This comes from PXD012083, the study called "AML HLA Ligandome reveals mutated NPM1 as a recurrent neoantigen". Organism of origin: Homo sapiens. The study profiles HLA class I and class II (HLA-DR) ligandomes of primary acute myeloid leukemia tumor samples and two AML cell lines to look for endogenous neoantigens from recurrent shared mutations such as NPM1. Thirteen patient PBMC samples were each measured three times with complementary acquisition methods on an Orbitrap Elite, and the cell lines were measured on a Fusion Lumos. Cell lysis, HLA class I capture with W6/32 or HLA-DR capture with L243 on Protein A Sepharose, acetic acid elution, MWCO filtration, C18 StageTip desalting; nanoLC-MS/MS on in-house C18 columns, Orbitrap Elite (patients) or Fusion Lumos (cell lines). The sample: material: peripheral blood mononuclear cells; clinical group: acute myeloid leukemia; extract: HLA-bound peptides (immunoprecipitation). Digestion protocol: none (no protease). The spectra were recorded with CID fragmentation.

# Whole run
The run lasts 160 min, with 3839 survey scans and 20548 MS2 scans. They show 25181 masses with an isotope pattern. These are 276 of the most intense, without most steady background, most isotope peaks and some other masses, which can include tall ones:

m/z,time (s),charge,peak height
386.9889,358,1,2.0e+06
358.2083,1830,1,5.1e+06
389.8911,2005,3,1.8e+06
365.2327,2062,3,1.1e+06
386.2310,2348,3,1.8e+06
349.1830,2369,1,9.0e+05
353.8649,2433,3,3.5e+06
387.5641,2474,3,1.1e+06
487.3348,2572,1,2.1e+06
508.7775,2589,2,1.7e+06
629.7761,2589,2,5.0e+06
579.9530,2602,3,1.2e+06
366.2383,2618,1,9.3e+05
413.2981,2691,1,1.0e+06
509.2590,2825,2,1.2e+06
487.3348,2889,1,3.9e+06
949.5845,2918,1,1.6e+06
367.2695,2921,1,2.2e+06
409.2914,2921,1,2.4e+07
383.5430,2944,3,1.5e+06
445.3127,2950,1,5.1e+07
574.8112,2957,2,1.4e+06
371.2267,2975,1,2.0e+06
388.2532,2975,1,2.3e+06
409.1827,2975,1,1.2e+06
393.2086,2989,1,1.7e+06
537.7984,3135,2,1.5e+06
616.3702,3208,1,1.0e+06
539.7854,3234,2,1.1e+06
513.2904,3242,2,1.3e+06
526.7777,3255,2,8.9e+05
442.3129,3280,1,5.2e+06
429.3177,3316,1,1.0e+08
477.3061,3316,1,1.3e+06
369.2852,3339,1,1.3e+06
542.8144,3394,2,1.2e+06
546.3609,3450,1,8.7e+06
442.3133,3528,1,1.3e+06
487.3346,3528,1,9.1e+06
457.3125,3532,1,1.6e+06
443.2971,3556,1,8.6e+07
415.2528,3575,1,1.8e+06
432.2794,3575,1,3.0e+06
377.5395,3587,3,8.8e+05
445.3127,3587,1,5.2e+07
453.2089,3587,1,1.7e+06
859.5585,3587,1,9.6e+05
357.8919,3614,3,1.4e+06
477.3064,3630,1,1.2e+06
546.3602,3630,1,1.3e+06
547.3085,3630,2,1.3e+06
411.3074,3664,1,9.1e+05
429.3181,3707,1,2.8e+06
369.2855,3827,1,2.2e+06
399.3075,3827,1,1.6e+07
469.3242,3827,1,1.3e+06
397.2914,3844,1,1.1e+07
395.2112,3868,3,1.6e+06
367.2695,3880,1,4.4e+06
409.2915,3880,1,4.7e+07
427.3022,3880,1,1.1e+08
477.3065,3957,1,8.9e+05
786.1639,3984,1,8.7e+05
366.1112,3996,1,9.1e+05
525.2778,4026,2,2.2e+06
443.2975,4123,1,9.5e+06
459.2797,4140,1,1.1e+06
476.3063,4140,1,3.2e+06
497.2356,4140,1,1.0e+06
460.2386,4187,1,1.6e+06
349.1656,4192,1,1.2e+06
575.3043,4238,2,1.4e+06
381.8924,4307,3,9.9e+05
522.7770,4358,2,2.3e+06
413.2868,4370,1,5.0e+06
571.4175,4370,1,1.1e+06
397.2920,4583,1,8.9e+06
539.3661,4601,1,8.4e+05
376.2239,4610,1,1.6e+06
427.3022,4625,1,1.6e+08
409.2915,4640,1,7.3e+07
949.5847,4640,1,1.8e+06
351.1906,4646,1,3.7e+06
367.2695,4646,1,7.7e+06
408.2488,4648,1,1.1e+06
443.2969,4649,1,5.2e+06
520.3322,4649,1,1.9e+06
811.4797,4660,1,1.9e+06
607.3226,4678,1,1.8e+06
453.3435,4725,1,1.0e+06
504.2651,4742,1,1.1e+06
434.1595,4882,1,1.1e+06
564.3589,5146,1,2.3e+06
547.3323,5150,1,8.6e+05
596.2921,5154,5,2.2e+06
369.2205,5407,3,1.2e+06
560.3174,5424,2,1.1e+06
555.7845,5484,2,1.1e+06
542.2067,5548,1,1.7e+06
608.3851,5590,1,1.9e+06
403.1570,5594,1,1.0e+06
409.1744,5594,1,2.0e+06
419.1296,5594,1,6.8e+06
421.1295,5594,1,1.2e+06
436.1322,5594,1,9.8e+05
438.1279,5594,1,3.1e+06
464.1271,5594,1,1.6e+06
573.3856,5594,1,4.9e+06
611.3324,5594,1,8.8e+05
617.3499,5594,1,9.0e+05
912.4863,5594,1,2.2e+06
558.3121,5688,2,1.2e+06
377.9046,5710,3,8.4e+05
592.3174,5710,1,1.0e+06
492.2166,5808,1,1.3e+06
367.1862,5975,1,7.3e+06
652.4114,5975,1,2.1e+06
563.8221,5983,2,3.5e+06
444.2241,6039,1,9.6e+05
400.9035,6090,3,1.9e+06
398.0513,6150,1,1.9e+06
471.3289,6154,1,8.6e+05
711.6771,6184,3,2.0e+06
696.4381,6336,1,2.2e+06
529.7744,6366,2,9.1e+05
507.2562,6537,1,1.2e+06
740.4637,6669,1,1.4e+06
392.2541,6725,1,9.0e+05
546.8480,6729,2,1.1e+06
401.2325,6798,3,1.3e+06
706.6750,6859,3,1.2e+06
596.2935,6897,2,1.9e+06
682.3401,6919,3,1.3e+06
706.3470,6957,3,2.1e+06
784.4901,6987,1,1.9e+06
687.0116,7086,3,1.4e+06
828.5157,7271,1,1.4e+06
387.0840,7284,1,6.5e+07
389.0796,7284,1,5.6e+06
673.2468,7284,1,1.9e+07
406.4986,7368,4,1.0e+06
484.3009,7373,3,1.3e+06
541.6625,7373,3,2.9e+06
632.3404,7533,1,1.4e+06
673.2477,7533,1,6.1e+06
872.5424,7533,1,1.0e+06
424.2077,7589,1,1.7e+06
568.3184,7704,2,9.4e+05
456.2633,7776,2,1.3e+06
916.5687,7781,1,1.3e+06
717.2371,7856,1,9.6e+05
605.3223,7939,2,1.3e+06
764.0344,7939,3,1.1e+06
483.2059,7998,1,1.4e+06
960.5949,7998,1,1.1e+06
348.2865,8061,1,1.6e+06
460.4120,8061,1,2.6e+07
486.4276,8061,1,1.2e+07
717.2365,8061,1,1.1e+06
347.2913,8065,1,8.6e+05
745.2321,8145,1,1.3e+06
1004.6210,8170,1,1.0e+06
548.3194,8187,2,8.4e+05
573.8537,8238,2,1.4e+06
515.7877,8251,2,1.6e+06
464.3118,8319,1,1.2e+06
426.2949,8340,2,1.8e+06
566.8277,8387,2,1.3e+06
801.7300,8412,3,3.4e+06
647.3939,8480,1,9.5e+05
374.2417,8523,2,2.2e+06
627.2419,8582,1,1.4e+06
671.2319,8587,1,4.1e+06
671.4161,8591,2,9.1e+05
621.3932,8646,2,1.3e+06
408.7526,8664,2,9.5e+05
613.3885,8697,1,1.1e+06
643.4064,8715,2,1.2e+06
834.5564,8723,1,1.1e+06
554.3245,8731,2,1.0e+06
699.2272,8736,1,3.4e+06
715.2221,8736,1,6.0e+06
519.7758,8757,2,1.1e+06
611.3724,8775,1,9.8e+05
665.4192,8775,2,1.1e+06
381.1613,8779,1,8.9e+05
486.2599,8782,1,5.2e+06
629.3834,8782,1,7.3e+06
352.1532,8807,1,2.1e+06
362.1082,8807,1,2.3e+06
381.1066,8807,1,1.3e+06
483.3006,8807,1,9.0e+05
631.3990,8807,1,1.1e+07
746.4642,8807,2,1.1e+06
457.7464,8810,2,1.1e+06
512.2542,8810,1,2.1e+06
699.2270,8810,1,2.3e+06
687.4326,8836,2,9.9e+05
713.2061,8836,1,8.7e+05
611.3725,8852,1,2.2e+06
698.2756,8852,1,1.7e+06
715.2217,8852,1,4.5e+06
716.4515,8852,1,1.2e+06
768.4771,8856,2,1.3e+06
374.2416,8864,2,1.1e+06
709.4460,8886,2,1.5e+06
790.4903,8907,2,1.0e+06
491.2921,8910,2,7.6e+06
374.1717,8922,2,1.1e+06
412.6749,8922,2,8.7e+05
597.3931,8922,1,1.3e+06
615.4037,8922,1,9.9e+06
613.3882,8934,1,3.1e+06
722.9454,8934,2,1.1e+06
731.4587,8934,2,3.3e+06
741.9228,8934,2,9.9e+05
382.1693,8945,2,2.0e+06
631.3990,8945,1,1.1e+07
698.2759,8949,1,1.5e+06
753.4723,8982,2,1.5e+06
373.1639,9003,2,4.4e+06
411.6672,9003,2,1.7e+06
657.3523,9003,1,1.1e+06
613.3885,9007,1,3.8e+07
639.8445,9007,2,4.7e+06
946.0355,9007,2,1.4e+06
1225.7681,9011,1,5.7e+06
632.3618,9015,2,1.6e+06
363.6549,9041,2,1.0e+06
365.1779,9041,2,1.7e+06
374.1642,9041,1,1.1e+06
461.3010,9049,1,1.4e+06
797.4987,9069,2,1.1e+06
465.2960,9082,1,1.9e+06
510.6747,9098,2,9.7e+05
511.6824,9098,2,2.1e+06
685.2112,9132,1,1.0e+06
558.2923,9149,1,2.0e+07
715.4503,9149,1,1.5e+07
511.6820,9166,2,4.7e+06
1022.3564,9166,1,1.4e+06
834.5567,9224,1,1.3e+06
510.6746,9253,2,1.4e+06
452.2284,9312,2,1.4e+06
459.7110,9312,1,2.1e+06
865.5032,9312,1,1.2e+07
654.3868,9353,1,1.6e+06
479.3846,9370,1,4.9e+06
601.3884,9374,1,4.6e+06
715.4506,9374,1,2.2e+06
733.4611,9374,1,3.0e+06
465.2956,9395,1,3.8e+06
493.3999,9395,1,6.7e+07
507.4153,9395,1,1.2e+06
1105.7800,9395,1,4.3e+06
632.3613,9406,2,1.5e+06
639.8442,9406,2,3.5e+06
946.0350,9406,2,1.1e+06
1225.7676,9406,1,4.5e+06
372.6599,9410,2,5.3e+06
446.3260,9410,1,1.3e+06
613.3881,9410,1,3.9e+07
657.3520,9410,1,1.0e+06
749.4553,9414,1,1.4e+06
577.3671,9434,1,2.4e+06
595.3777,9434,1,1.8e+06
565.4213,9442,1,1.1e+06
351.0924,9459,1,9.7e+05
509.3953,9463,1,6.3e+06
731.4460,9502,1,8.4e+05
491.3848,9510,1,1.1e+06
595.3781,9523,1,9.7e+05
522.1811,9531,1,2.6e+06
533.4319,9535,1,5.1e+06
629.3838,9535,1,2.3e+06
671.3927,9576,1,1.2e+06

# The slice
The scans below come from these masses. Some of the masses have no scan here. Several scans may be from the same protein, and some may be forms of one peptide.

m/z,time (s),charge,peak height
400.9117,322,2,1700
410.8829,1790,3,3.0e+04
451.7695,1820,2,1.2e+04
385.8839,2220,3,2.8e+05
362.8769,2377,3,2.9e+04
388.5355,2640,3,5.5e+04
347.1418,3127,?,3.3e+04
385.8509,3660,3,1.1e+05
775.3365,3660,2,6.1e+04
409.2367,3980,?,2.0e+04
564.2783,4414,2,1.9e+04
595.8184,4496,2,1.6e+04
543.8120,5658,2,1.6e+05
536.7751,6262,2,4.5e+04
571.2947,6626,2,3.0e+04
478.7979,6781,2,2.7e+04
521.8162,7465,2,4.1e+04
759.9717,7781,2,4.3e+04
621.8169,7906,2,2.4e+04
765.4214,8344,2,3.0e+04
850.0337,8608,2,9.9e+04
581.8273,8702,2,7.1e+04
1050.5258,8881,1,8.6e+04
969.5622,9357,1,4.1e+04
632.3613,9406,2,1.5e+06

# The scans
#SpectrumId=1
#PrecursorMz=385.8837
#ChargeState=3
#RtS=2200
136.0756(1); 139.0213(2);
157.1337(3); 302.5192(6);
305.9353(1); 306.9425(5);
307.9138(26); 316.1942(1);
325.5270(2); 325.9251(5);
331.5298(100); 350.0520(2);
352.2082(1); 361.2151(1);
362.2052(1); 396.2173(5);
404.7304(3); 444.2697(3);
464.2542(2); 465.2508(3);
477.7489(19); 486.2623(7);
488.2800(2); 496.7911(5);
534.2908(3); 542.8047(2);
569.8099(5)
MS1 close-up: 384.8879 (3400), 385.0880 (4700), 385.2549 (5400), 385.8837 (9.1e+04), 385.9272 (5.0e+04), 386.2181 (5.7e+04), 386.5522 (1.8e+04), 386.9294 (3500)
Putative IDs:
* ALYARRRSY - 0.99
Source protein: Bax inhibitor 1 (TMBIM6, P55061)
What each peak is: imm. Y at 136.0756 | a2 at 157.1337 | y8³⁺ at 362.2052 | y6-NH3²⁺ at 396.2173 | y6²⁺ at 404.7304 | b7²⁺ at 444.2697 | y7-NH3²⁺ at 477.7489 | y7²⁺ at 486.2623 | y8-NH3²⁺ at 534.2908 | y8²⁺ at 542.8047

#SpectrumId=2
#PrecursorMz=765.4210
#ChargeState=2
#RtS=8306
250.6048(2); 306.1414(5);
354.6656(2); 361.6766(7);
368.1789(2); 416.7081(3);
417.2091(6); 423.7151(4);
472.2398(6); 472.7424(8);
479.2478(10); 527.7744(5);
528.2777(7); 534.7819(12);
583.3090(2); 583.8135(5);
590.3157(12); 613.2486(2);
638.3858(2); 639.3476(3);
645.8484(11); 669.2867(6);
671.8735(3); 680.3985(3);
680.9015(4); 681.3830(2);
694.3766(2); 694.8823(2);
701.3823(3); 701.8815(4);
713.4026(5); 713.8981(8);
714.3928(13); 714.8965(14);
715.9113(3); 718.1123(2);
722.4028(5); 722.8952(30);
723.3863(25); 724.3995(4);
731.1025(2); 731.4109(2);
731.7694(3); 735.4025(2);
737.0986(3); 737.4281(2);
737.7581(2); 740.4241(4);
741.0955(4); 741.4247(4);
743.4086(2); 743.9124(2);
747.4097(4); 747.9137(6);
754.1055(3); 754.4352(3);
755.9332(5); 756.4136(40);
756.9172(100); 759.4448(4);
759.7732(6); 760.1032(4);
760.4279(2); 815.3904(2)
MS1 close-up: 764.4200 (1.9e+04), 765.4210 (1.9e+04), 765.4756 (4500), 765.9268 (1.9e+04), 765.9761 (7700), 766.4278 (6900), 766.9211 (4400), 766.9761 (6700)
Putative IDs: not identified

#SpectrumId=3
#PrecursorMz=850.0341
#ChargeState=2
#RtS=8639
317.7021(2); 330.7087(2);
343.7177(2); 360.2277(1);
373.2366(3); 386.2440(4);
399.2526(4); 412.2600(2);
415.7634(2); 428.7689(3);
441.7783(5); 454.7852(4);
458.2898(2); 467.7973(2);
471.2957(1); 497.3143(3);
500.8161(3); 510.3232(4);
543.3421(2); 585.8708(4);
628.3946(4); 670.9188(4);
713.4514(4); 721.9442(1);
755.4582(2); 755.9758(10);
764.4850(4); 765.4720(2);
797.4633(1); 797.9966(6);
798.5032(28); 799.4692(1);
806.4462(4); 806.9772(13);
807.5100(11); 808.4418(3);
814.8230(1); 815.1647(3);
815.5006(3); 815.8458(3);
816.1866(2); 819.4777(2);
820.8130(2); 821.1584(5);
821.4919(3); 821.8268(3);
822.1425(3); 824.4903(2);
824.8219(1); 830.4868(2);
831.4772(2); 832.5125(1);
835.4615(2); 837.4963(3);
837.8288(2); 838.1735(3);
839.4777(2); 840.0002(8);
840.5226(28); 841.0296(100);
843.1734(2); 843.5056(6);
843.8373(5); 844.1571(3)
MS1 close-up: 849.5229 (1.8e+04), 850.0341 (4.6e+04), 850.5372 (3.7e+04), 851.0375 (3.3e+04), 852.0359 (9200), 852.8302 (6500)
Putative IDs: not identified

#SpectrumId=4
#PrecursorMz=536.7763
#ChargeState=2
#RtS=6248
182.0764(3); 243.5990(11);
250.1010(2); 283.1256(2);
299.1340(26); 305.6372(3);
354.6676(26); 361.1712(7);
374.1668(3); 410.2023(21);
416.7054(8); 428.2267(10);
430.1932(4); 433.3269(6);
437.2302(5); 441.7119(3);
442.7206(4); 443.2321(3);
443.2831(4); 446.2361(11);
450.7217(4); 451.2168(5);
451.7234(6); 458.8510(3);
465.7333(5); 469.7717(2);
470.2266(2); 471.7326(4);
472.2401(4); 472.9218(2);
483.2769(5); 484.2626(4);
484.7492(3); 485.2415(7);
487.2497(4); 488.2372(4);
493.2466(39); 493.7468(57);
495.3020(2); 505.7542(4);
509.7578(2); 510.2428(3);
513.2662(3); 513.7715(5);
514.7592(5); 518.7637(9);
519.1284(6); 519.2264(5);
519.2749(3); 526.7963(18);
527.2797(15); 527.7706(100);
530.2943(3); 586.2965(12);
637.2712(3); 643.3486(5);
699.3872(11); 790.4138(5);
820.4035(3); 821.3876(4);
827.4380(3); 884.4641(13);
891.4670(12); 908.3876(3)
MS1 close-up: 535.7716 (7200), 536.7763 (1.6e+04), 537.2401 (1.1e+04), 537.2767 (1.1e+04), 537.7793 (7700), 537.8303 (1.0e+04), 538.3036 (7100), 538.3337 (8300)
Putative IDs:
* STGQIRFTY - 0.99
Source protein: CMP-N-acetylneuraminate-beta-galactosamide-alpha-2,3-sialyltransferase 2 (ST3GAL2, Q16842)
What each peak is: y2 at 283.1256 | b4 at 374.1668 | y3 at 430.1932 | b8-H2O²⁺ at 437.2302 | b8²⁺ at 446.2361 | b5-NH3 at 470.2266 | y8-NH3²⁺ at 484.7492 | b5 at 487.2497 | parent-H2O²⁺ at 527.7706 | y4 at 586.2965 | b6 at 643.3486 | y5 at 699.3872 | b7 at 790.4138 | y6 at 827.4380 | y7 at 884.4641 | b8 at 891.4670

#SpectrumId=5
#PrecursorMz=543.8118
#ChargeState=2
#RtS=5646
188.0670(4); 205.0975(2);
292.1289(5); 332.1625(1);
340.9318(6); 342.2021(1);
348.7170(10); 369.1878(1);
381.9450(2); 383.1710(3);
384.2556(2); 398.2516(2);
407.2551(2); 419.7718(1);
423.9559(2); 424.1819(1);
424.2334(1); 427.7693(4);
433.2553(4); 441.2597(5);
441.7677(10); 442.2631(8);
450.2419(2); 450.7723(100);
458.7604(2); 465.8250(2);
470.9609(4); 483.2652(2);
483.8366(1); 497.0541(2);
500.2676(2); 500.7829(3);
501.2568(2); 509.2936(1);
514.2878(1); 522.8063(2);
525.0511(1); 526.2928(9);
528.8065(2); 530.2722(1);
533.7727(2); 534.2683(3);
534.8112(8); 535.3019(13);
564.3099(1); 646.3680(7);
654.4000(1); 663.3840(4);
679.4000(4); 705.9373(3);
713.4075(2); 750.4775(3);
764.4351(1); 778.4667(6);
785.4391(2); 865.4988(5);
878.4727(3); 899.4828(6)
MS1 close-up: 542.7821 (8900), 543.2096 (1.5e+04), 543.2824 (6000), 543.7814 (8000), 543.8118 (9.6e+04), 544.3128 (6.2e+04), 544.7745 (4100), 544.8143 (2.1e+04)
Putative IDs:
* GINRVRVSW - 0.99
Source protein: Glutamate-rich WD repeat-containing protein 1 (GRWD1, Q9BQ67)
What each peak is: y1 at 205.0975 | y2 at 292.1289 | b6²⁺ at 348.7170 | b7²⁺ at 398.2516 | b4-NH3 at 424.2334 | b8-NH3²⁺ at 433.2553 | b4 at 441.2597 | b8²⁺ at 441.7677 | y7-NH3²⁺ at 450.2419 | y7²⁺ at 458.7604 | y4-NH3 at 530.2722 | parent-H2O²⁺ at 534.8112 | parent-NH3²⁺ at 535.3019 | y5 at 646.3680 | b6-NH3 at 679.4000 | b7-NH3 at 778.4667 | y6-NH3 at 785.4391 | b8-NH3 at 865.4988 | y7-NH3 at 899.4828

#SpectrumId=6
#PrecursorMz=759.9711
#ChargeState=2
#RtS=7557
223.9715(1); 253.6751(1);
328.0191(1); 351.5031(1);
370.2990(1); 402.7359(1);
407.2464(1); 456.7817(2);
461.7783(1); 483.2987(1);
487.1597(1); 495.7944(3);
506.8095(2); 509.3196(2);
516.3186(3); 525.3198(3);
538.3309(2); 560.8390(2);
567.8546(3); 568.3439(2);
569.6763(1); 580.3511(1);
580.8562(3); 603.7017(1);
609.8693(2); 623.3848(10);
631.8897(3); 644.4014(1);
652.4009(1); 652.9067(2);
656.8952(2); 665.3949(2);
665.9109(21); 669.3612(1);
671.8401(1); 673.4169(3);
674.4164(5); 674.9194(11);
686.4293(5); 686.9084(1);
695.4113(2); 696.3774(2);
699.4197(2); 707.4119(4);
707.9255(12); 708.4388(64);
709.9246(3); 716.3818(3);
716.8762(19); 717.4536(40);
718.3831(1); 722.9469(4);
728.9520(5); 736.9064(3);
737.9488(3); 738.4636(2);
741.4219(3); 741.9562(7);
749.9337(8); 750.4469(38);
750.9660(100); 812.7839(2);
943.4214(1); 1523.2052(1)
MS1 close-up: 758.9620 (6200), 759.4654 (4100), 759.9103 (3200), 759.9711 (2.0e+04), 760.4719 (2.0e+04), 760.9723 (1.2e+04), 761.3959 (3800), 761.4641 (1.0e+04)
Putative IDs: unknown

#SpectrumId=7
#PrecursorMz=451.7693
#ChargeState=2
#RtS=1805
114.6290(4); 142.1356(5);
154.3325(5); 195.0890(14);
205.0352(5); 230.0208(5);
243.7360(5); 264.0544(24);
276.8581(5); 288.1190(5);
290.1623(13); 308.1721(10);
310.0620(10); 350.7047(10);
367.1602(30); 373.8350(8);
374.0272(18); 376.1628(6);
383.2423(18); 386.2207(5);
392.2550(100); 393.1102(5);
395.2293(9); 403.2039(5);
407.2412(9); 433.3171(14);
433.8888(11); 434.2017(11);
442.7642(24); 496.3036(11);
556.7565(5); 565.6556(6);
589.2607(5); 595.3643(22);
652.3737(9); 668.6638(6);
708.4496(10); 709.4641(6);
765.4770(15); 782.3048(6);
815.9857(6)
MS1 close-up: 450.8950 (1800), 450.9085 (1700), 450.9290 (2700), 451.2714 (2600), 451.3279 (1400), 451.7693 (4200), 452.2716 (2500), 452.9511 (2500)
Putative IDs:
* HGIVHRAL - 0.99
Source protein: TBC domain-containing protein kinase-like protein (TBCK, Q8TEA7)
What each peak is: b2 at 195.0890 | b3-H2O at 290.1623 | b3 at 308.1721 | b6²⁺ at 350.7047 | y7²⁺ at 383.2423 | b7²⁺ at 386.2207 | b4 at 407.2412 | parent-H2O²⁺ at 442.7642 | y4 at 496.3036 | y5 at 595.3643 | y6 at 708.4496 | y7 at 765.4770

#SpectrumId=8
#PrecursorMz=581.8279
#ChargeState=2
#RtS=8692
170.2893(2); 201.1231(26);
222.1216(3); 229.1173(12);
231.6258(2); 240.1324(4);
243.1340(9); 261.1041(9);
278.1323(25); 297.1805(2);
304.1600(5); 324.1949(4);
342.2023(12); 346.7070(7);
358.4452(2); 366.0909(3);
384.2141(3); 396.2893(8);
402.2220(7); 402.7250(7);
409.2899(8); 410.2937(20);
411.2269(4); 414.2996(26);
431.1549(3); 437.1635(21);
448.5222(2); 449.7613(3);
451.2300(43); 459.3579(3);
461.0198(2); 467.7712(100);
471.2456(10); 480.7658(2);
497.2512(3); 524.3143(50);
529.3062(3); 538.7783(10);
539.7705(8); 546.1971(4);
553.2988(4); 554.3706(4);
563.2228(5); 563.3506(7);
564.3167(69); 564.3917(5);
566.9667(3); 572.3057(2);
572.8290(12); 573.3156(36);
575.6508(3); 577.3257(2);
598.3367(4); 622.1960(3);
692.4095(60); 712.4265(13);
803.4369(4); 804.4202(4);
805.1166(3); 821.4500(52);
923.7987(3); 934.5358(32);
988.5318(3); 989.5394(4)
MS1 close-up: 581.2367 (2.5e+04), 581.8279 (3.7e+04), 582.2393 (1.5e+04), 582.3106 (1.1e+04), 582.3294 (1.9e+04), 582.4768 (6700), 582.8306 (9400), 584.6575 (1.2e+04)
Putative IDs:
* DILEKLFER - 0.99
Source protein: Protein kinase C delta type (PRKCD, Q05655)
What each peak is: a2 at 201.1231 | b2 at 229.1173 | LE internal at 243.1340 | y2 at 304.1600 | b3-H2O at 324.1949 | b3 at 342.2023 | y5²⁺ at 346.7070 | y6-H2O²⁺ at 402.2220 | y6²⁺ at 411.2269 | y3 at 451.2300 | y7²⁺ at 467.7712 | b4 at 471.2456 | y8²⁺ at 524.3143 | y4 at 564.3167 | parent-H2O²⁺ at 572.8290 | parent-NH3²⁺ at 573.3156 | y5 at 692.4095 | b6 at 712.4265 | y6-H2O at 803.4369 | y6-NH3 at 804.4202 | y6 at 821.4500 | y7 at 934.5358 | b8 at 988.5318 | b8 iso1 at 989.5394

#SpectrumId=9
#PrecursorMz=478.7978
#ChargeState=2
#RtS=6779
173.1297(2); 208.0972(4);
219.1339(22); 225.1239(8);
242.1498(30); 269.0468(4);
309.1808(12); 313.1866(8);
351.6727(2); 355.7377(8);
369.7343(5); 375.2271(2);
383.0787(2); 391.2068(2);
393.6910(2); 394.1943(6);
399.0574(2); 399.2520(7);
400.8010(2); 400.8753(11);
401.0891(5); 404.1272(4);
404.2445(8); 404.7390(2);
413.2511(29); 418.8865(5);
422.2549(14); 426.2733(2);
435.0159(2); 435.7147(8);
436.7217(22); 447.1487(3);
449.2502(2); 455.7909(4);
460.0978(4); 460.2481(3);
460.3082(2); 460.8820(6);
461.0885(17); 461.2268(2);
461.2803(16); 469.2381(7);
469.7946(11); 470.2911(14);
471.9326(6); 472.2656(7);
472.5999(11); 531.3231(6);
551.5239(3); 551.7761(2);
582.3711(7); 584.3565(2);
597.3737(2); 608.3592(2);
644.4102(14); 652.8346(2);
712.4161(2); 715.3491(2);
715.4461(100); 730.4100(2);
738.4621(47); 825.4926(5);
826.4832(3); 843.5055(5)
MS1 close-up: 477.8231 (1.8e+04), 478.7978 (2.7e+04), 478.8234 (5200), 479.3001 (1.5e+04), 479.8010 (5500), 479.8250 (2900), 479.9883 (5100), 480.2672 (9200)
Putative IDs:
* IQALRGVSL - 0.99
Source protein: Unconventional myosin-If (MYO1F, O00160)
What each peak is: y2 at 219.1339 | b2-NH3 at 225.1239 | b2 at 242.1498 | b3 at 313.1866 | b7²⁺ at 369.7343 | y4 at 375.2271 | b8-H2O²⁺ at 404.2445 | b8-NH3²⁺ at 404.7390 | b8²⁺ at 413.2511 | y8²⁺ at 422.2549 | b4 at 426.2733 | parent-H2O²⁺ at 469.7946 | y5 at 531.3231 | b5 at 582.3711 | y6 at 644.4102 | y7 at 715.4461 | b7 at 738.4621 | b8 at 825.4926 | y8-NH3 at 826.4832 | y8 at 843.5055

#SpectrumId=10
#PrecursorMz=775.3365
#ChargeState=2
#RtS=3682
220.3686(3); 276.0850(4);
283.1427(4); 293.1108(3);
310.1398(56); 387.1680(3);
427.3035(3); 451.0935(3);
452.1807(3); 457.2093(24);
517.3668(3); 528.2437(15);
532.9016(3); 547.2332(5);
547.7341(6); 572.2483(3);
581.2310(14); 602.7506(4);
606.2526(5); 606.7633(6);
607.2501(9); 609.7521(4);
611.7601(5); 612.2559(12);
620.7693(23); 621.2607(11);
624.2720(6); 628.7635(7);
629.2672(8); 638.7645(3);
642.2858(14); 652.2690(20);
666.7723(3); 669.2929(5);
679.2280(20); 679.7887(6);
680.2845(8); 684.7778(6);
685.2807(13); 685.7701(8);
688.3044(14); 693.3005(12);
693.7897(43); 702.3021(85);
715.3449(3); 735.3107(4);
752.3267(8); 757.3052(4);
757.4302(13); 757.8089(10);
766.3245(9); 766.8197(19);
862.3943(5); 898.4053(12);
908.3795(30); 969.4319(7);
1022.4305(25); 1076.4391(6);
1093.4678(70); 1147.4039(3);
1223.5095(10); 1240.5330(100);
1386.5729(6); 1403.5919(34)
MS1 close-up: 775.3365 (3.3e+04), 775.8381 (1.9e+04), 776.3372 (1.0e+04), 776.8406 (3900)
Putative IDs: unassigned

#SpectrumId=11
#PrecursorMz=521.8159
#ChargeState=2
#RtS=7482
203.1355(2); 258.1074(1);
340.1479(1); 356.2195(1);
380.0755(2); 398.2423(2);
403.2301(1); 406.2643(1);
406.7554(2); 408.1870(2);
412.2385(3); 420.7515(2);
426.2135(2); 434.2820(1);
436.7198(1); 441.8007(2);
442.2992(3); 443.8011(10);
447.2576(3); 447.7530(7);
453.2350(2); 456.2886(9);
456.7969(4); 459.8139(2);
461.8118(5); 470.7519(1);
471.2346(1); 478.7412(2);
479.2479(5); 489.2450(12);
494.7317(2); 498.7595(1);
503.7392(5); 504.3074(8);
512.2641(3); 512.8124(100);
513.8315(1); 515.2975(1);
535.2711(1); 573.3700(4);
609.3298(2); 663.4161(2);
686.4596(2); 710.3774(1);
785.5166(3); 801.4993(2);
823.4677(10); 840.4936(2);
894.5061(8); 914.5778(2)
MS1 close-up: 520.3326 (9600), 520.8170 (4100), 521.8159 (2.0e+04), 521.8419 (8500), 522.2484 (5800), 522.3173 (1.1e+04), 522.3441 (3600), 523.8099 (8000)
Putative IDs:
* QEVLRTLAL - 0.99
Source protein: Rho family-interacting cell polarization regulator 2 (RIPOR2, Q9Y4F9)
What each peak is: y2 at 203.1355 | b2 at 258.1074 | b3-NH3 at 340.1479 | b7-NH3²⁺ at 412.2385 | b7²⁺ at 420.7515 | b8-H2O²⁺ at 447.2576 | b8-NH3²⁺ at 447.7530 | b4-NH3 at 453.2350 | parent-H2O²⁺ at 512.8124 | y5 at 573.3700 | b5-NH3 at 609.3298 | y6 at 686.4596 | b6-NH3 at 710.3774 | y7 at 785.5166 | b7-NH3 at 823.4677 | b7 at 840.4936 | b8-NH3 at 894.5061 | y8 at 914.5778

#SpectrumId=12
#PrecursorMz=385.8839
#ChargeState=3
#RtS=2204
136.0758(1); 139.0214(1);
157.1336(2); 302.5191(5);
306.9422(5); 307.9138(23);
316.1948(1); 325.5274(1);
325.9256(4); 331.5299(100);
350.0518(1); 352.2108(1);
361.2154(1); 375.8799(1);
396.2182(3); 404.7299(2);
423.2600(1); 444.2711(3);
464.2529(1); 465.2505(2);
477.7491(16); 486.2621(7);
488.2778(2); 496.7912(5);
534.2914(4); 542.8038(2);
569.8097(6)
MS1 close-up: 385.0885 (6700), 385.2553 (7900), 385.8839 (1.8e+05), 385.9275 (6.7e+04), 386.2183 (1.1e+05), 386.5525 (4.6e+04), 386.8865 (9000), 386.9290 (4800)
The same precursor as scan 1 and at about the same time. Recurring here: that scan's b7²⁺, y6²⁺, y7²⁺ and y8²⁺.
Putative IDs:
* ALYARRRSY - 0.99
Source protein: Bax inhibitor 1 (TMBIM6, P55061)
What each peak is: imm. Y at 136.0758 | a2 at 157.1336 | y6-NH3²⁺ at 396.2182 | y6²⁺ at 404.7299 | b7²⁺ at 444.2711 | y7-NH3²⁺ at 477.7491 | y7²⁺ at 486.2621 | y8-NH3²⁺ at 534.2914 | y8²⁺ at 542.8038

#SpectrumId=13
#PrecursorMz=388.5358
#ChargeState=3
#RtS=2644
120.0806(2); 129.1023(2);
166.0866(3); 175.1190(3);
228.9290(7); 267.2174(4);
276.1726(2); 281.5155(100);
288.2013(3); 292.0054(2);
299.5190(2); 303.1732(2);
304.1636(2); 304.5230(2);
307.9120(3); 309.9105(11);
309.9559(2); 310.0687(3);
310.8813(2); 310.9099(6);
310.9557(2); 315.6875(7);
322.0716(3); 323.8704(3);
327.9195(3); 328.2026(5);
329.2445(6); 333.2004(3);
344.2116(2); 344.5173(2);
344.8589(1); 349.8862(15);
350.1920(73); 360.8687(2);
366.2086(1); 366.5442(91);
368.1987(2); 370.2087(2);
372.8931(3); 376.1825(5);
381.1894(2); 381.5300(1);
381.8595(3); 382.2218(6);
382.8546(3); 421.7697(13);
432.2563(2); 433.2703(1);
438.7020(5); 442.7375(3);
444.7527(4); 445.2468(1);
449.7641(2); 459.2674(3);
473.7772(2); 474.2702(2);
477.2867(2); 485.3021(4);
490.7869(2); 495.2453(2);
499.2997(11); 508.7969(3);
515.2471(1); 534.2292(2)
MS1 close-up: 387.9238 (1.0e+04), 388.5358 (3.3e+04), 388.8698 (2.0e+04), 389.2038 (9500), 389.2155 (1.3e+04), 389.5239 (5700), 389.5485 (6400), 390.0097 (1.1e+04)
Putative IDs:
* DFRDRGELR - 0.90
Source protein: YLP motif-containing protein 1 (YLPM1, P49750)
What each peak is: imm. F at 120.0806 | y1 at 175.1190 | y2 at 288.2013 | y5²⁺ at 315.6875 | y8³⁺ at 350.1920 | parent-NH3³⁺ at 382.8546 | b7²⁺ at 438.7020 | y7-NH3²⁺ at 442.7375 | y4 at 474.2702 | b8²⁺ at 495.2453 | b4 at 534.2292

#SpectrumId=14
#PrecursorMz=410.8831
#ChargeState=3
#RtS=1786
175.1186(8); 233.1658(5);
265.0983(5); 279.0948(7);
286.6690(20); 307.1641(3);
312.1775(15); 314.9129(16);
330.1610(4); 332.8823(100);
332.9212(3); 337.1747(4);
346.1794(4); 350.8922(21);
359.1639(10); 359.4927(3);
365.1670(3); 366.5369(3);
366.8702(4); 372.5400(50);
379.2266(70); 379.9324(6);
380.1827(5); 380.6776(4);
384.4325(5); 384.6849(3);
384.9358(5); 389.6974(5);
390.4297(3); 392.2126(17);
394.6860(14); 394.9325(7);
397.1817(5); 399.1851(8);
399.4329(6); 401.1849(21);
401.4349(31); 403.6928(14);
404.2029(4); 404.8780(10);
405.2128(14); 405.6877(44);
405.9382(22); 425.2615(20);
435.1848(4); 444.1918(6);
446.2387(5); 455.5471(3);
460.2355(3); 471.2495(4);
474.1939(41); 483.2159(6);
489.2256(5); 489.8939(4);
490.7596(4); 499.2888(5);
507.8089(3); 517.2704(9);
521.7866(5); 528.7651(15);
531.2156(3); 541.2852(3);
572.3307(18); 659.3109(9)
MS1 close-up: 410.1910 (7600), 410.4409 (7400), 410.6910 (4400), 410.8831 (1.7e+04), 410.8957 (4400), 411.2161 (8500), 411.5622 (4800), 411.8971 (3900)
Putative IDs:
* DSRDGKFIHR - 0.99
Source protein: Pre-mRNA-splicing factor CWC25 homolog (CWC25, Q9NXE8)
What each peak is: y1 at 175.1186 | y4²⁺ at 286.6690 | y2 at 312.1775 | b6²⁺ at 330.1610 | b3 at 359.1639 | y9³⁺ at 372.5400 | y6²⁺ at 379.2266 | b7-H2O²⁺ at 394.6860 | b7²⁺ at 403.6928 | parent-H2O³⁺ at 404.8780 | parent-H2O³⁺ iso1 at 405.2128 | y3 at 425.2615 | b8²⁺ at 460.2355 | b4 at 474.1939 | b9²⁺ at 528.7651 | b5 at 531.2156 | y4 at 572.3307 | b6 at 659.3109

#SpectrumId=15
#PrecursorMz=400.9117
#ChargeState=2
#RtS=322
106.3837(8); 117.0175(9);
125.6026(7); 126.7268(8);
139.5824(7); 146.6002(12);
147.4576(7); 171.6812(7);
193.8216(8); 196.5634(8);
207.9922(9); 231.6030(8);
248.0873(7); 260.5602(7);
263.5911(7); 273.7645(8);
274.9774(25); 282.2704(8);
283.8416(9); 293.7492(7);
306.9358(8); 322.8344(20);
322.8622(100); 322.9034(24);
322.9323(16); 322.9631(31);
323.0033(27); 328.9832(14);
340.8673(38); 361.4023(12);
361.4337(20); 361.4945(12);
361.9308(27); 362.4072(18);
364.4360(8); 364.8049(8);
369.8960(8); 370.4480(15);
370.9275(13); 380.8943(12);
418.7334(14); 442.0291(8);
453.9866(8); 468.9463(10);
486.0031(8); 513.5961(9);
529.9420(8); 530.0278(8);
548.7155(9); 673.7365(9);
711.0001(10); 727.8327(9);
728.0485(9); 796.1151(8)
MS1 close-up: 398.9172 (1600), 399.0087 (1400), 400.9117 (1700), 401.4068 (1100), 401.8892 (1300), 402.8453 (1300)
Putative IDs: unknown

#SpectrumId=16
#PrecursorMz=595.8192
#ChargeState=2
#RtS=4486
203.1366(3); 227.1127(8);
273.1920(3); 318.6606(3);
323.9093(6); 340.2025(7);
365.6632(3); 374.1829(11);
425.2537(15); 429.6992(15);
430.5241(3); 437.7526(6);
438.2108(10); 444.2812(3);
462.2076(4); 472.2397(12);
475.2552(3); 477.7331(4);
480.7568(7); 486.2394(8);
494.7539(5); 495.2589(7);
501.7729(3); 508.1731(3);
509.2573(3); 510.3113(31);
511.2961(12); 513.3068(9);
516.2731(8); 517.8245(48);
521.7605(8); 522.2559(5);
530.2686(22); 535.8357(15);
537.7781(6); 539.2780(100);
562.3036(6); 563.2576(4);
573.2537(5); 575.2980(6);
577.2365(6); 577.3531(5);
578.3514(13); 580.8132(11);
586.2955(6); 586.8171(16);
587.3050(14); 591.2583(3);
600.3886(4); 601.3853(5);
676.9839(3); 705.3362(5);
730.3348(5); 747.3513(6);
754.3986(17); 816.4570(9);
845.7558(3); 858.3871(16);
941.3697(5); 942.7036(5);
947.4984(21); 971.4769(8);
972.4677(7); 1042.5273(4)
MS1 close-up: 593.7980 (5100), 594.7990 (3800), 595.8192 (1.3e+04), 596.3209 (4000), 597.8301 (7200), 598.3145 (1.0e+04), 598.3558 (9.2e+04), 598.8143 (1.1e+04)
Putative IDs:
* SRMSERQLAL - 0.99
Source protein: Coronin-1B (CORO1B, Q9BR76) (or a close relative)
What each peak is: y2 at 203.1366 | b2-NH3 at 227.1127 | b6-NH3²⁺ at 365.6632 | b6²⁺ at 374.1829 | b7-NH3²⁺ at 429.6992 | b7²⁺ at 438.2108 | y4 at 444.2812 | b4 at 462.2076 | b8-NH3²⁺ at 486.2394 | b8²⁺ at 494.7539 | b9-NH3²⁺ at 521.7605 | b9²⁺ at 530.2686 | a5 at 563.2576 | b5-H2O at 573.2537 | parent-H2O²⁺ at 586.8171 | parent-NH3²⁺ at 587.3050 | b5 at 591.2583 | y5 at 600.3886 | b6-NH3 at 730.3348 | b6 at 747.3513 | y7 at 816.4570 | b7-NH3 at 858.3871 | y8 at 947.4984 | b8-NH3 at 971.4769 | b9-NH3 at 1042.5273

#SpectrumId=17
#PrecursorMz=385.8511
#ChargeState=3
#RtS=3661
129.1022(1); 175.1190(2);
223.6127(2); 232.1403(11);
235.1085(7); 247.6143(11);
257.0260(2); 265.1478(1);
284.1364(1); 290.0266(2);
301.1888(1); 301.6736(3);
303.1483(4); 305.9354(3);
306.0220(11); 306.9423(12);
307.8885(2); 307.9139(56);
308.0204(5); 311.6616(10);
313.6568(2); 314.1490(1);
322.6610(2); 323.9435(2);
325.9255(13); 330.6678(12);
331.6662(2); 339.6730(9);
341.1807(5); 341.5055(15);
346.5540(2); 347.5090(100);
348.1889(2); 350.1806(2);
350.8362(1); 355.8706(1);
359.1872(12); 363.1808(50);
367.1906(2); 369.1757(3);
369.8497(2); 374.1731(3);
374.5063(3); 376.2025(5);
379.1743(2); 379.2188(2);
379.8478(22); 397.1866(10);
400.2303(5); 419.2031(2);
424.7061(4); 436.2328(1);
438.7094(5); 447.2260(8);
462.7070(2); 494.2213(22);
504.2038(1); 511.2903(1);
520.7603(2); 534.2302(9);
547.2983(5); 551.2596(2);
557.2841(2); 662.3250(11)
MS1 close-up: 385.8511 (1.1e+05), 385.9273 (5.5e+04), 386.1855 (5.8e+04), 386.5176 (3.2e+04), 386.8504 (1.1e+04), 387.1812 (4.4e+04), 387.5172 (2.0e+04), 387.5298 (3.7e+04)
Putative IDs:
* DFRDKMMGR - 0.99
Source protein: YLP motif-containing protein 1 (YLPM1, P49750)
What each peak is: y1 at 175.1190 | y2 at 232.1403 | a2 at 235.1085 | y4²⁺ at 247.6143 | y5-NH3²⁺ at 303.1483 | y5²⁺ at 311.6616 | b5-H2O²⁺ at 322.6610 | b5²⁺ at 331.6662 | y8³⁺ at 347.5090 | y3 at 363.1808 | y6²⁺ at 369.1757 | parent-H2O³⁺ at 379.8478 | b6²⁺ at 397.1866 | RDK internal at 400.2303 | b3 at 419.2031 | y7-NH3²⁺ at 438.7094 | y7²⁺ at 447.2260 | b7²⁺ at 462.7070 | y4 at 494.2213 | y8²⁺ at 520.7603 | b4 at 534.2302 | FRDK internal at 547.2983 | b5 at 662.3250

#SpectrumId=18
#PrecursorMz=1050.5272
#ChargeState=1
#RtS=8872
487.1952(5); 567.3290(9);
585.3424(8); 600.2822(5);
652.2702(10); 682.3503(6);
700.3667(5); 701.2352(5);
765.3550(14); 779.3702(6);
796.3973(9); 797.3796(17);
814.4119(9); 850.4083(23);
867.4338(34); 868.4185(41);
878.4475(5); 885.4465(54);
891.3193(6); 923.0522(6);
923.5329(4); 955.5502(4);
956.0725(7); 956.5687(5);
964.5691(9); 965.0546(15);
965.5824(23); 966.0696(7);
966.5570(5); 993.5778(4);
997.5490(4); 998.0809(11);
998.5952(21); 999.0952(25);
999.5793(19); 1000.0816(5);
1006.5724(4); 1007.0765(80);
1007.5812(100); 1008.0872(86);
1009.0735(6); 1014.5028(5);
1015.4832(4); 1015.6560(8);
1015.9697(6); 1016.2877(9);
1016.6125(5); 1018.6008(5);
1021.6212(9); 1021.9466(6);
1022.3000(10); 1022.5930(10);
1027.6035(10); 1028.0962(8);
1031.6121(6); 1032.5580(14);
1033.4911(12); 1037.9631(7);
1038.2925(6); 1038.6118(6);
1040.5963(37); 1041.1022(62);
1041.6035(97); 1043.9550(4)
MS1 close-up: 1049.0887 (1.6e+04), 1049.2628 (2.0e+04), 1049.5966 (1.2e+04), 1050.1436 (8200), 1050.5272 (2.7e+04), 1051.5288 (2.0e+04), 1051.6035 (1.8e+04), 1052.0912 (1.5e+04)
Putative IDs:
* ATILWDNAF - 0.99
Source protein: Signal transducer and activator of transcription 6 (STAT6, P42226)
What each peak is: WDNA internal at 487.1952 | b5-H2O at 567.3290 | b5 at 585.3424 | y5 at 652.2702 | b6-H2O at 682.3503 | b6 at 700.3667 | y6 at 765.3550 | b7-H2O at 796.3973 | b7-NH3 at 797.3796 | b7 at 814.4119 | b8-H2O at 867.4338 | b8-NH3 at 868.4185 | y7 at 878.4475 | b8 at 885.4465 | parent-NH3 at 1033.4911

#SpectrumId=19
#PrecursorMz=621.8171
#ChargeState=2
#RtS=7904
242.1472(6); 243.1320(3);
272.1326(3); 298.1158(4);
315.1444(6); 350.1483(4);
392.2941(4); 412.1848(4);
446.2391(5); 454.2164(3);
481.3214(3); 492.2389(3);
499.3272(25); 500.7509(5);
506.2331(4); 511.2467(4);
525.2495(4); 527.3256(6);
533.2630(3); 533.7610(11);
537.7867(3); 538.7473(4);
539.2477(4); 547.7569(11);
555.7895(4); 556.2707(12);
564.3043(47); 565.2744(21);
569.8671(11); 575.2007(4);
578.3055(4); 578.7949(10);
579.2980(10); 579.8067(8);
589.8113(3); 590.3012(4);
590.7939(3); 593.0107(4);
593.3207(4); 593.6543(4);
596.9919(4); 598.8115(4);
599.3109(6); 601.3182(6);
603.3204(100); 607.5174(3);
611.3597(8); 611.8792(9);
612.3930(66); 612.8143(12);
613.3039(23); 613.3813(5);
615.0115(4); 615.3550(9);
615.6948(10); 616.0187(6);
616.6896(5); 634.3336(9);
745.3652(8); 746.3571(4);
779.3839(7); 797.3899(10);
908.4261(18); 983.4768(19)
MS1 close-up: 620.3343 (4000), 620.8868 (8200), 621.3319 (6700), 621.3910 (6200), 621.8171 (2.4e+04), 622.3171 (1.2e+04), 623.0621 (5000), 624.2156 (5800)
Putative IDs:
* DRFSKYWQL - 0.99
Source protein: Gem-associated protein 4 (GEMIN4, P57678)
What each peak is: y2-H2O at 242.1472 | y2-NH3 at 243.1320 | b2 at 272.1326 | y3 at 446.2391 | b7²⁺ at 492.2389 | b4 at 506.2331 | b8-NH3²⁺ at 547.7569 | y8-NH3²⁺ at 555.7895 | b8²⁺ at 556.2707 | y8²⁺ at 564.3043 | SKYW internal at 565.2744 | parent-H2O²⁺ at 612.8143 | parent-NH3²⁺ at 613.3039 | b5 at 634.3336 | b6-H2O at 779.3839 | b6 at 797.3899 | b7 at 983.4768

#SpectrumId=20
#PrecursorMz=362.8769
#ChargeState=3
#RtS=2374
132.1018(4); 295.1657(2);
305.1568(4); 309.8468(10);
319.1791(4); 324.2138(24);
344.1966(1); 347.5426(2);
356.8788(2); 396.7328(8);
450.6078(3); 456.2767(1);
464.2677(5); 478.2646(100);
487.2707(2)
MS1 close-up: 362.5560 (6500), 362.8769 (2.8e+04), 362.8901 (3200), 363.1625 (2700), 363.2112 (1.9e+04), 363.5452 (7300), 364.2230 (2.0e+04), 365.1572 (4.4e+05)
Putative IDs:
* IRHGRTAYL - 0.99
Source protein: Prostaglandin E2 receptor EP2 subtype (PTGER2, P43116)
What each peak is: y1 at 132.1018 | y2 at 295.1657 | b7²⁺ at 396.7328 | b4 at 464.2677 | b8²⁺ at 478.2646 | y8²⁺ at 487.2707

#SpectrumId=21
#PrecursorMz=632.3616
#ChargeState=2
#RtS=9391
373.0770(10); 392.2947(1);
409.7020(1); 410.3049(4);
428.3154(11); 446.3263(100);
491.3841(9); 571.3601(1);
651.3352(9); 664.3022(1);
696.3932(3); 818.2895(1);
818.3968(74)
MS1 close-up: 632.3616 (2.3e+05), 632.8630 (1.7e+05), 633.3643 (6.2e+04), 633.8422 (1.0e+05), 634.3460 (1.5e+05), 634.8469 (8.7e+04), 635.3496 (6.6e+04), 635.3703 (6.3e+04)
Putative IDs: no reliable match

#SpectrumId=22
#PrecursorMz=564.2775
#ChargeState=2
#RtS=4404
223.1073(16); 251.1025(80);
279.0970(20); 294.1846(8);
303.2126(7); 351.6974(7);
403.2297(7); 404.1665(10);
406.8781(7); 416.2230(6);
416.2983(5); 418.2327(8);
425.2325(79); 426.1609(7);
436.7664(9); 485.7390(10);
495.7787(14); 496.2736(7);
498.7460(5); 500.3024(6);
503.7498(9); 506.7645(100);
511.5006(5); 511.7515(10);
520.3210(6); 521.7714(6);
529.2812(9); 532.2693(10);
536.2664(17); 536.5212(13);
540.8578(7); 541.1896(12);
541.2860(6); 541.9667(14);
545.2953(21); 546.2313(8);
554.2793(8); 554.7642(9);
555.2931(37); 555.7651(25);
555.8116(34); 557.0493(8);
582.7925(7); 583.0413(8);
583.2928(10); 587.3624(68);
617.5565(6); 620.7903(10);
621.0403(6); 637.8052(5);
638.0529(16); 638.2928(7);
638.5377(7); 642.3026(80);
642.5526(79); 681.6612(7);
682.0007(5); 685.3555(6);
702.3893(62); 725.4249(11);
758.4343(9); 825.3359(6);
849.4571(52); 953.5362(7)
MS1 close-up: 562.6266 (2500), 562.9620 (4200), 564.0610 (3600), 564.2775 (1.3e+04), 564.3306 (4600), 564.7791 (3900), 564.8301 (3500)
Putative IDs:
* DYFDGNLKR - 0.99
Source protein: Protein disulfide-isomerase A3 (PDIA3, P30101)
What each peak is: a2 at 251.1025 | b2 at 279.0970 | y5²⁺ at 294.1846 | y2 at 303.2126 | y6²⁺ at 351.6974 | y7-H2O²⁺ at 416.2230 | y3 at 416.2983 | y7²⁺ at 425.2325 | b3 at 426.1609 | y8²⁺ at 506.7645 | b4 at 541.1896 | parent-NH3²⁺ at 555.7651 | y5 at 587.3624 | y6-NH3 at 685.3555 | y6 at 702.3893 | b7 at 825.3359 | y7 at 849.4571

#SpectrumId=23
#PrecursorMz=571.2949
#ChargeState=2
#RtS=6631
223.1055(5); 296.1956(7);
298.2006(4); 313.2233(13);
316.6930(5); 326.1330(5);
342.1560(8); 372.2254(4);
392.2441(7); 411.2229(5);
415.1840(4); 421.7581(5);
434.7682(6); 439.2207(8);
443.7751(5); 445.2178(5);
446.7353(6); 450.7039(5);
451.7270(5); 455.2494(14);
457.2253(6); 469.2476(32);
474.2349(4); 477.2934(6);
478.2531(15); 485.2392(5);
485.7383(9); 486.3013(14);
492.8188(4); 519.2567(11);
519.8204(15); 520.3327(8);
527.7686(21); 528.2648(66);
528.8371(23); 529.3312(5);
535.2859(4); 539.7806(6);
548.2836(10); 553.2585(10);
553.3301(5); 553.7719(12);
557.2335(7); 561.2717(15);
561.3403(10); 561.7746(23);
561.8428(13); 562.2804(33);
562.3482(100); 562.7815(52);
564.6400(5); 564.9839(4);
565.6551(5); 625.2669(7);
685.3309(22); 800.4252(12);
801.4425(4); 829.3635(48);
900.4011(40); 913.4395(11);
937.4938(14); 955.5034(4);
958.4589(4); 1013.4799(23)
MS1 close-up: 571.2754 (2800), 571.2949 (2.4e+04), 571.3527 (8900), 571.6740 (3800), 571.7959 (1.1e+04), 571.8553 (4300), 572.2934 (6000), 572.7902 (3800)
Putative IDs:
* KLAPFNEHW - 0.99
Source protein: Carbohydrate sulfotransferase 12 (CHST12, Q9NRB3)
What each peak is: b3-NH3 at 296.1956 | b3 at 313.2233 | y2 at 342.1560 | y6²⁺ at 415.1840 | y7²⁺ at 450.7039 | b8²⁺ at 469.2476 | parent-NH3²⁺ at 562.7815 | b7 at 800.4252 | y6 at 829.3635 | y7 at 900.4011 | b8 at 937.4938 | y8 at 1013.4799

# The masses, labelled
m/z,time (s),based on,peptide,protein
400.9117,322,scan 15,unknown,-
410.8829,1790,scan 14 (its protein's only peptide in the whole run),DSRDGKFIHR,CWC25 (rests on one peptide)
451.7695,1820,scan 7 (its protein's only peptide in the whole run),HGIVHRAL,TBCK (rests on one peptide)
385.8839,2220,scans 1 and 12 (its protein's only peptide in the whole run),ALYARRRSY,TMBIM6 (rests on one peptide)
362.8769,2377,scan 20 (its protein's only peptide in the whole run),IRHGRTAYL,PTGER2 (rests on one peptide)
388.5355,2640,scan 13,DFRDRGELR,YLPM1
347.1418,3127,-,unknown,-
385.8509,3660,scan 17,DFRDKMMGR,YLPM1
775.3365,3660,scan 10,unknown,-
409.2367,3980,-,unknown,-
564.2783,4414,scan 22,DYFDGNLKR,PDIA3
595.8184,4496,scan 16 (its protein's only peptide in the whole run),SRMSERQLAL,CORO1B (or a close relative) (rests on one peptide)
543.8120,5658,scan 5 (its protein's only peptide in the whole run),GINRVRVSW,GRWD1 (rests on one peptide)
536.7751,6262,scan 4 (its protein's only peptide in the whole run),STGQIRFTY,ST3GAL2 (rests on one peptide)
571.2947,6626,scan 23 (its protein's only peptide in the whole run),KLAPFNEHW,CHST12 (rests on one peptide)
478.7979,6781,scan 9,IQALRGVSL,MYO1F
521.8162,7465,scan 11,QEVLRTLAL,RIPOR2
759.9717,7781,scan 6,unknown,-
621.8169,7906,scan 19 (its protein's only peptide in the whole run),DRFSKYWQL,GEMIN4 (rests on one peptide)
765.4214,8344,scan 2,unknown,-
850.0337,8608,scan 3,unknown,-
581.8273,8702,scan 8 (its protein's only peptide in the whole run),DILEKLFER,PRKCD (rests on one peptide)
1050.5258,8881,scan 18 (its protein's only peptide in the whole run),ATILWDNAF,STAT6 (rests on one peptide)
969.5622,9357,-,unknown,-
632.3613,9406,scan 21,unknown,-

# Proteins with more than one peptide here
- Scans 13 and 17: 2 peptides of YLP motif-containing protein 1 (YLPM1, P49750). These scans cover residues 1056-1064 and 1364-1372 of its 2146 residues.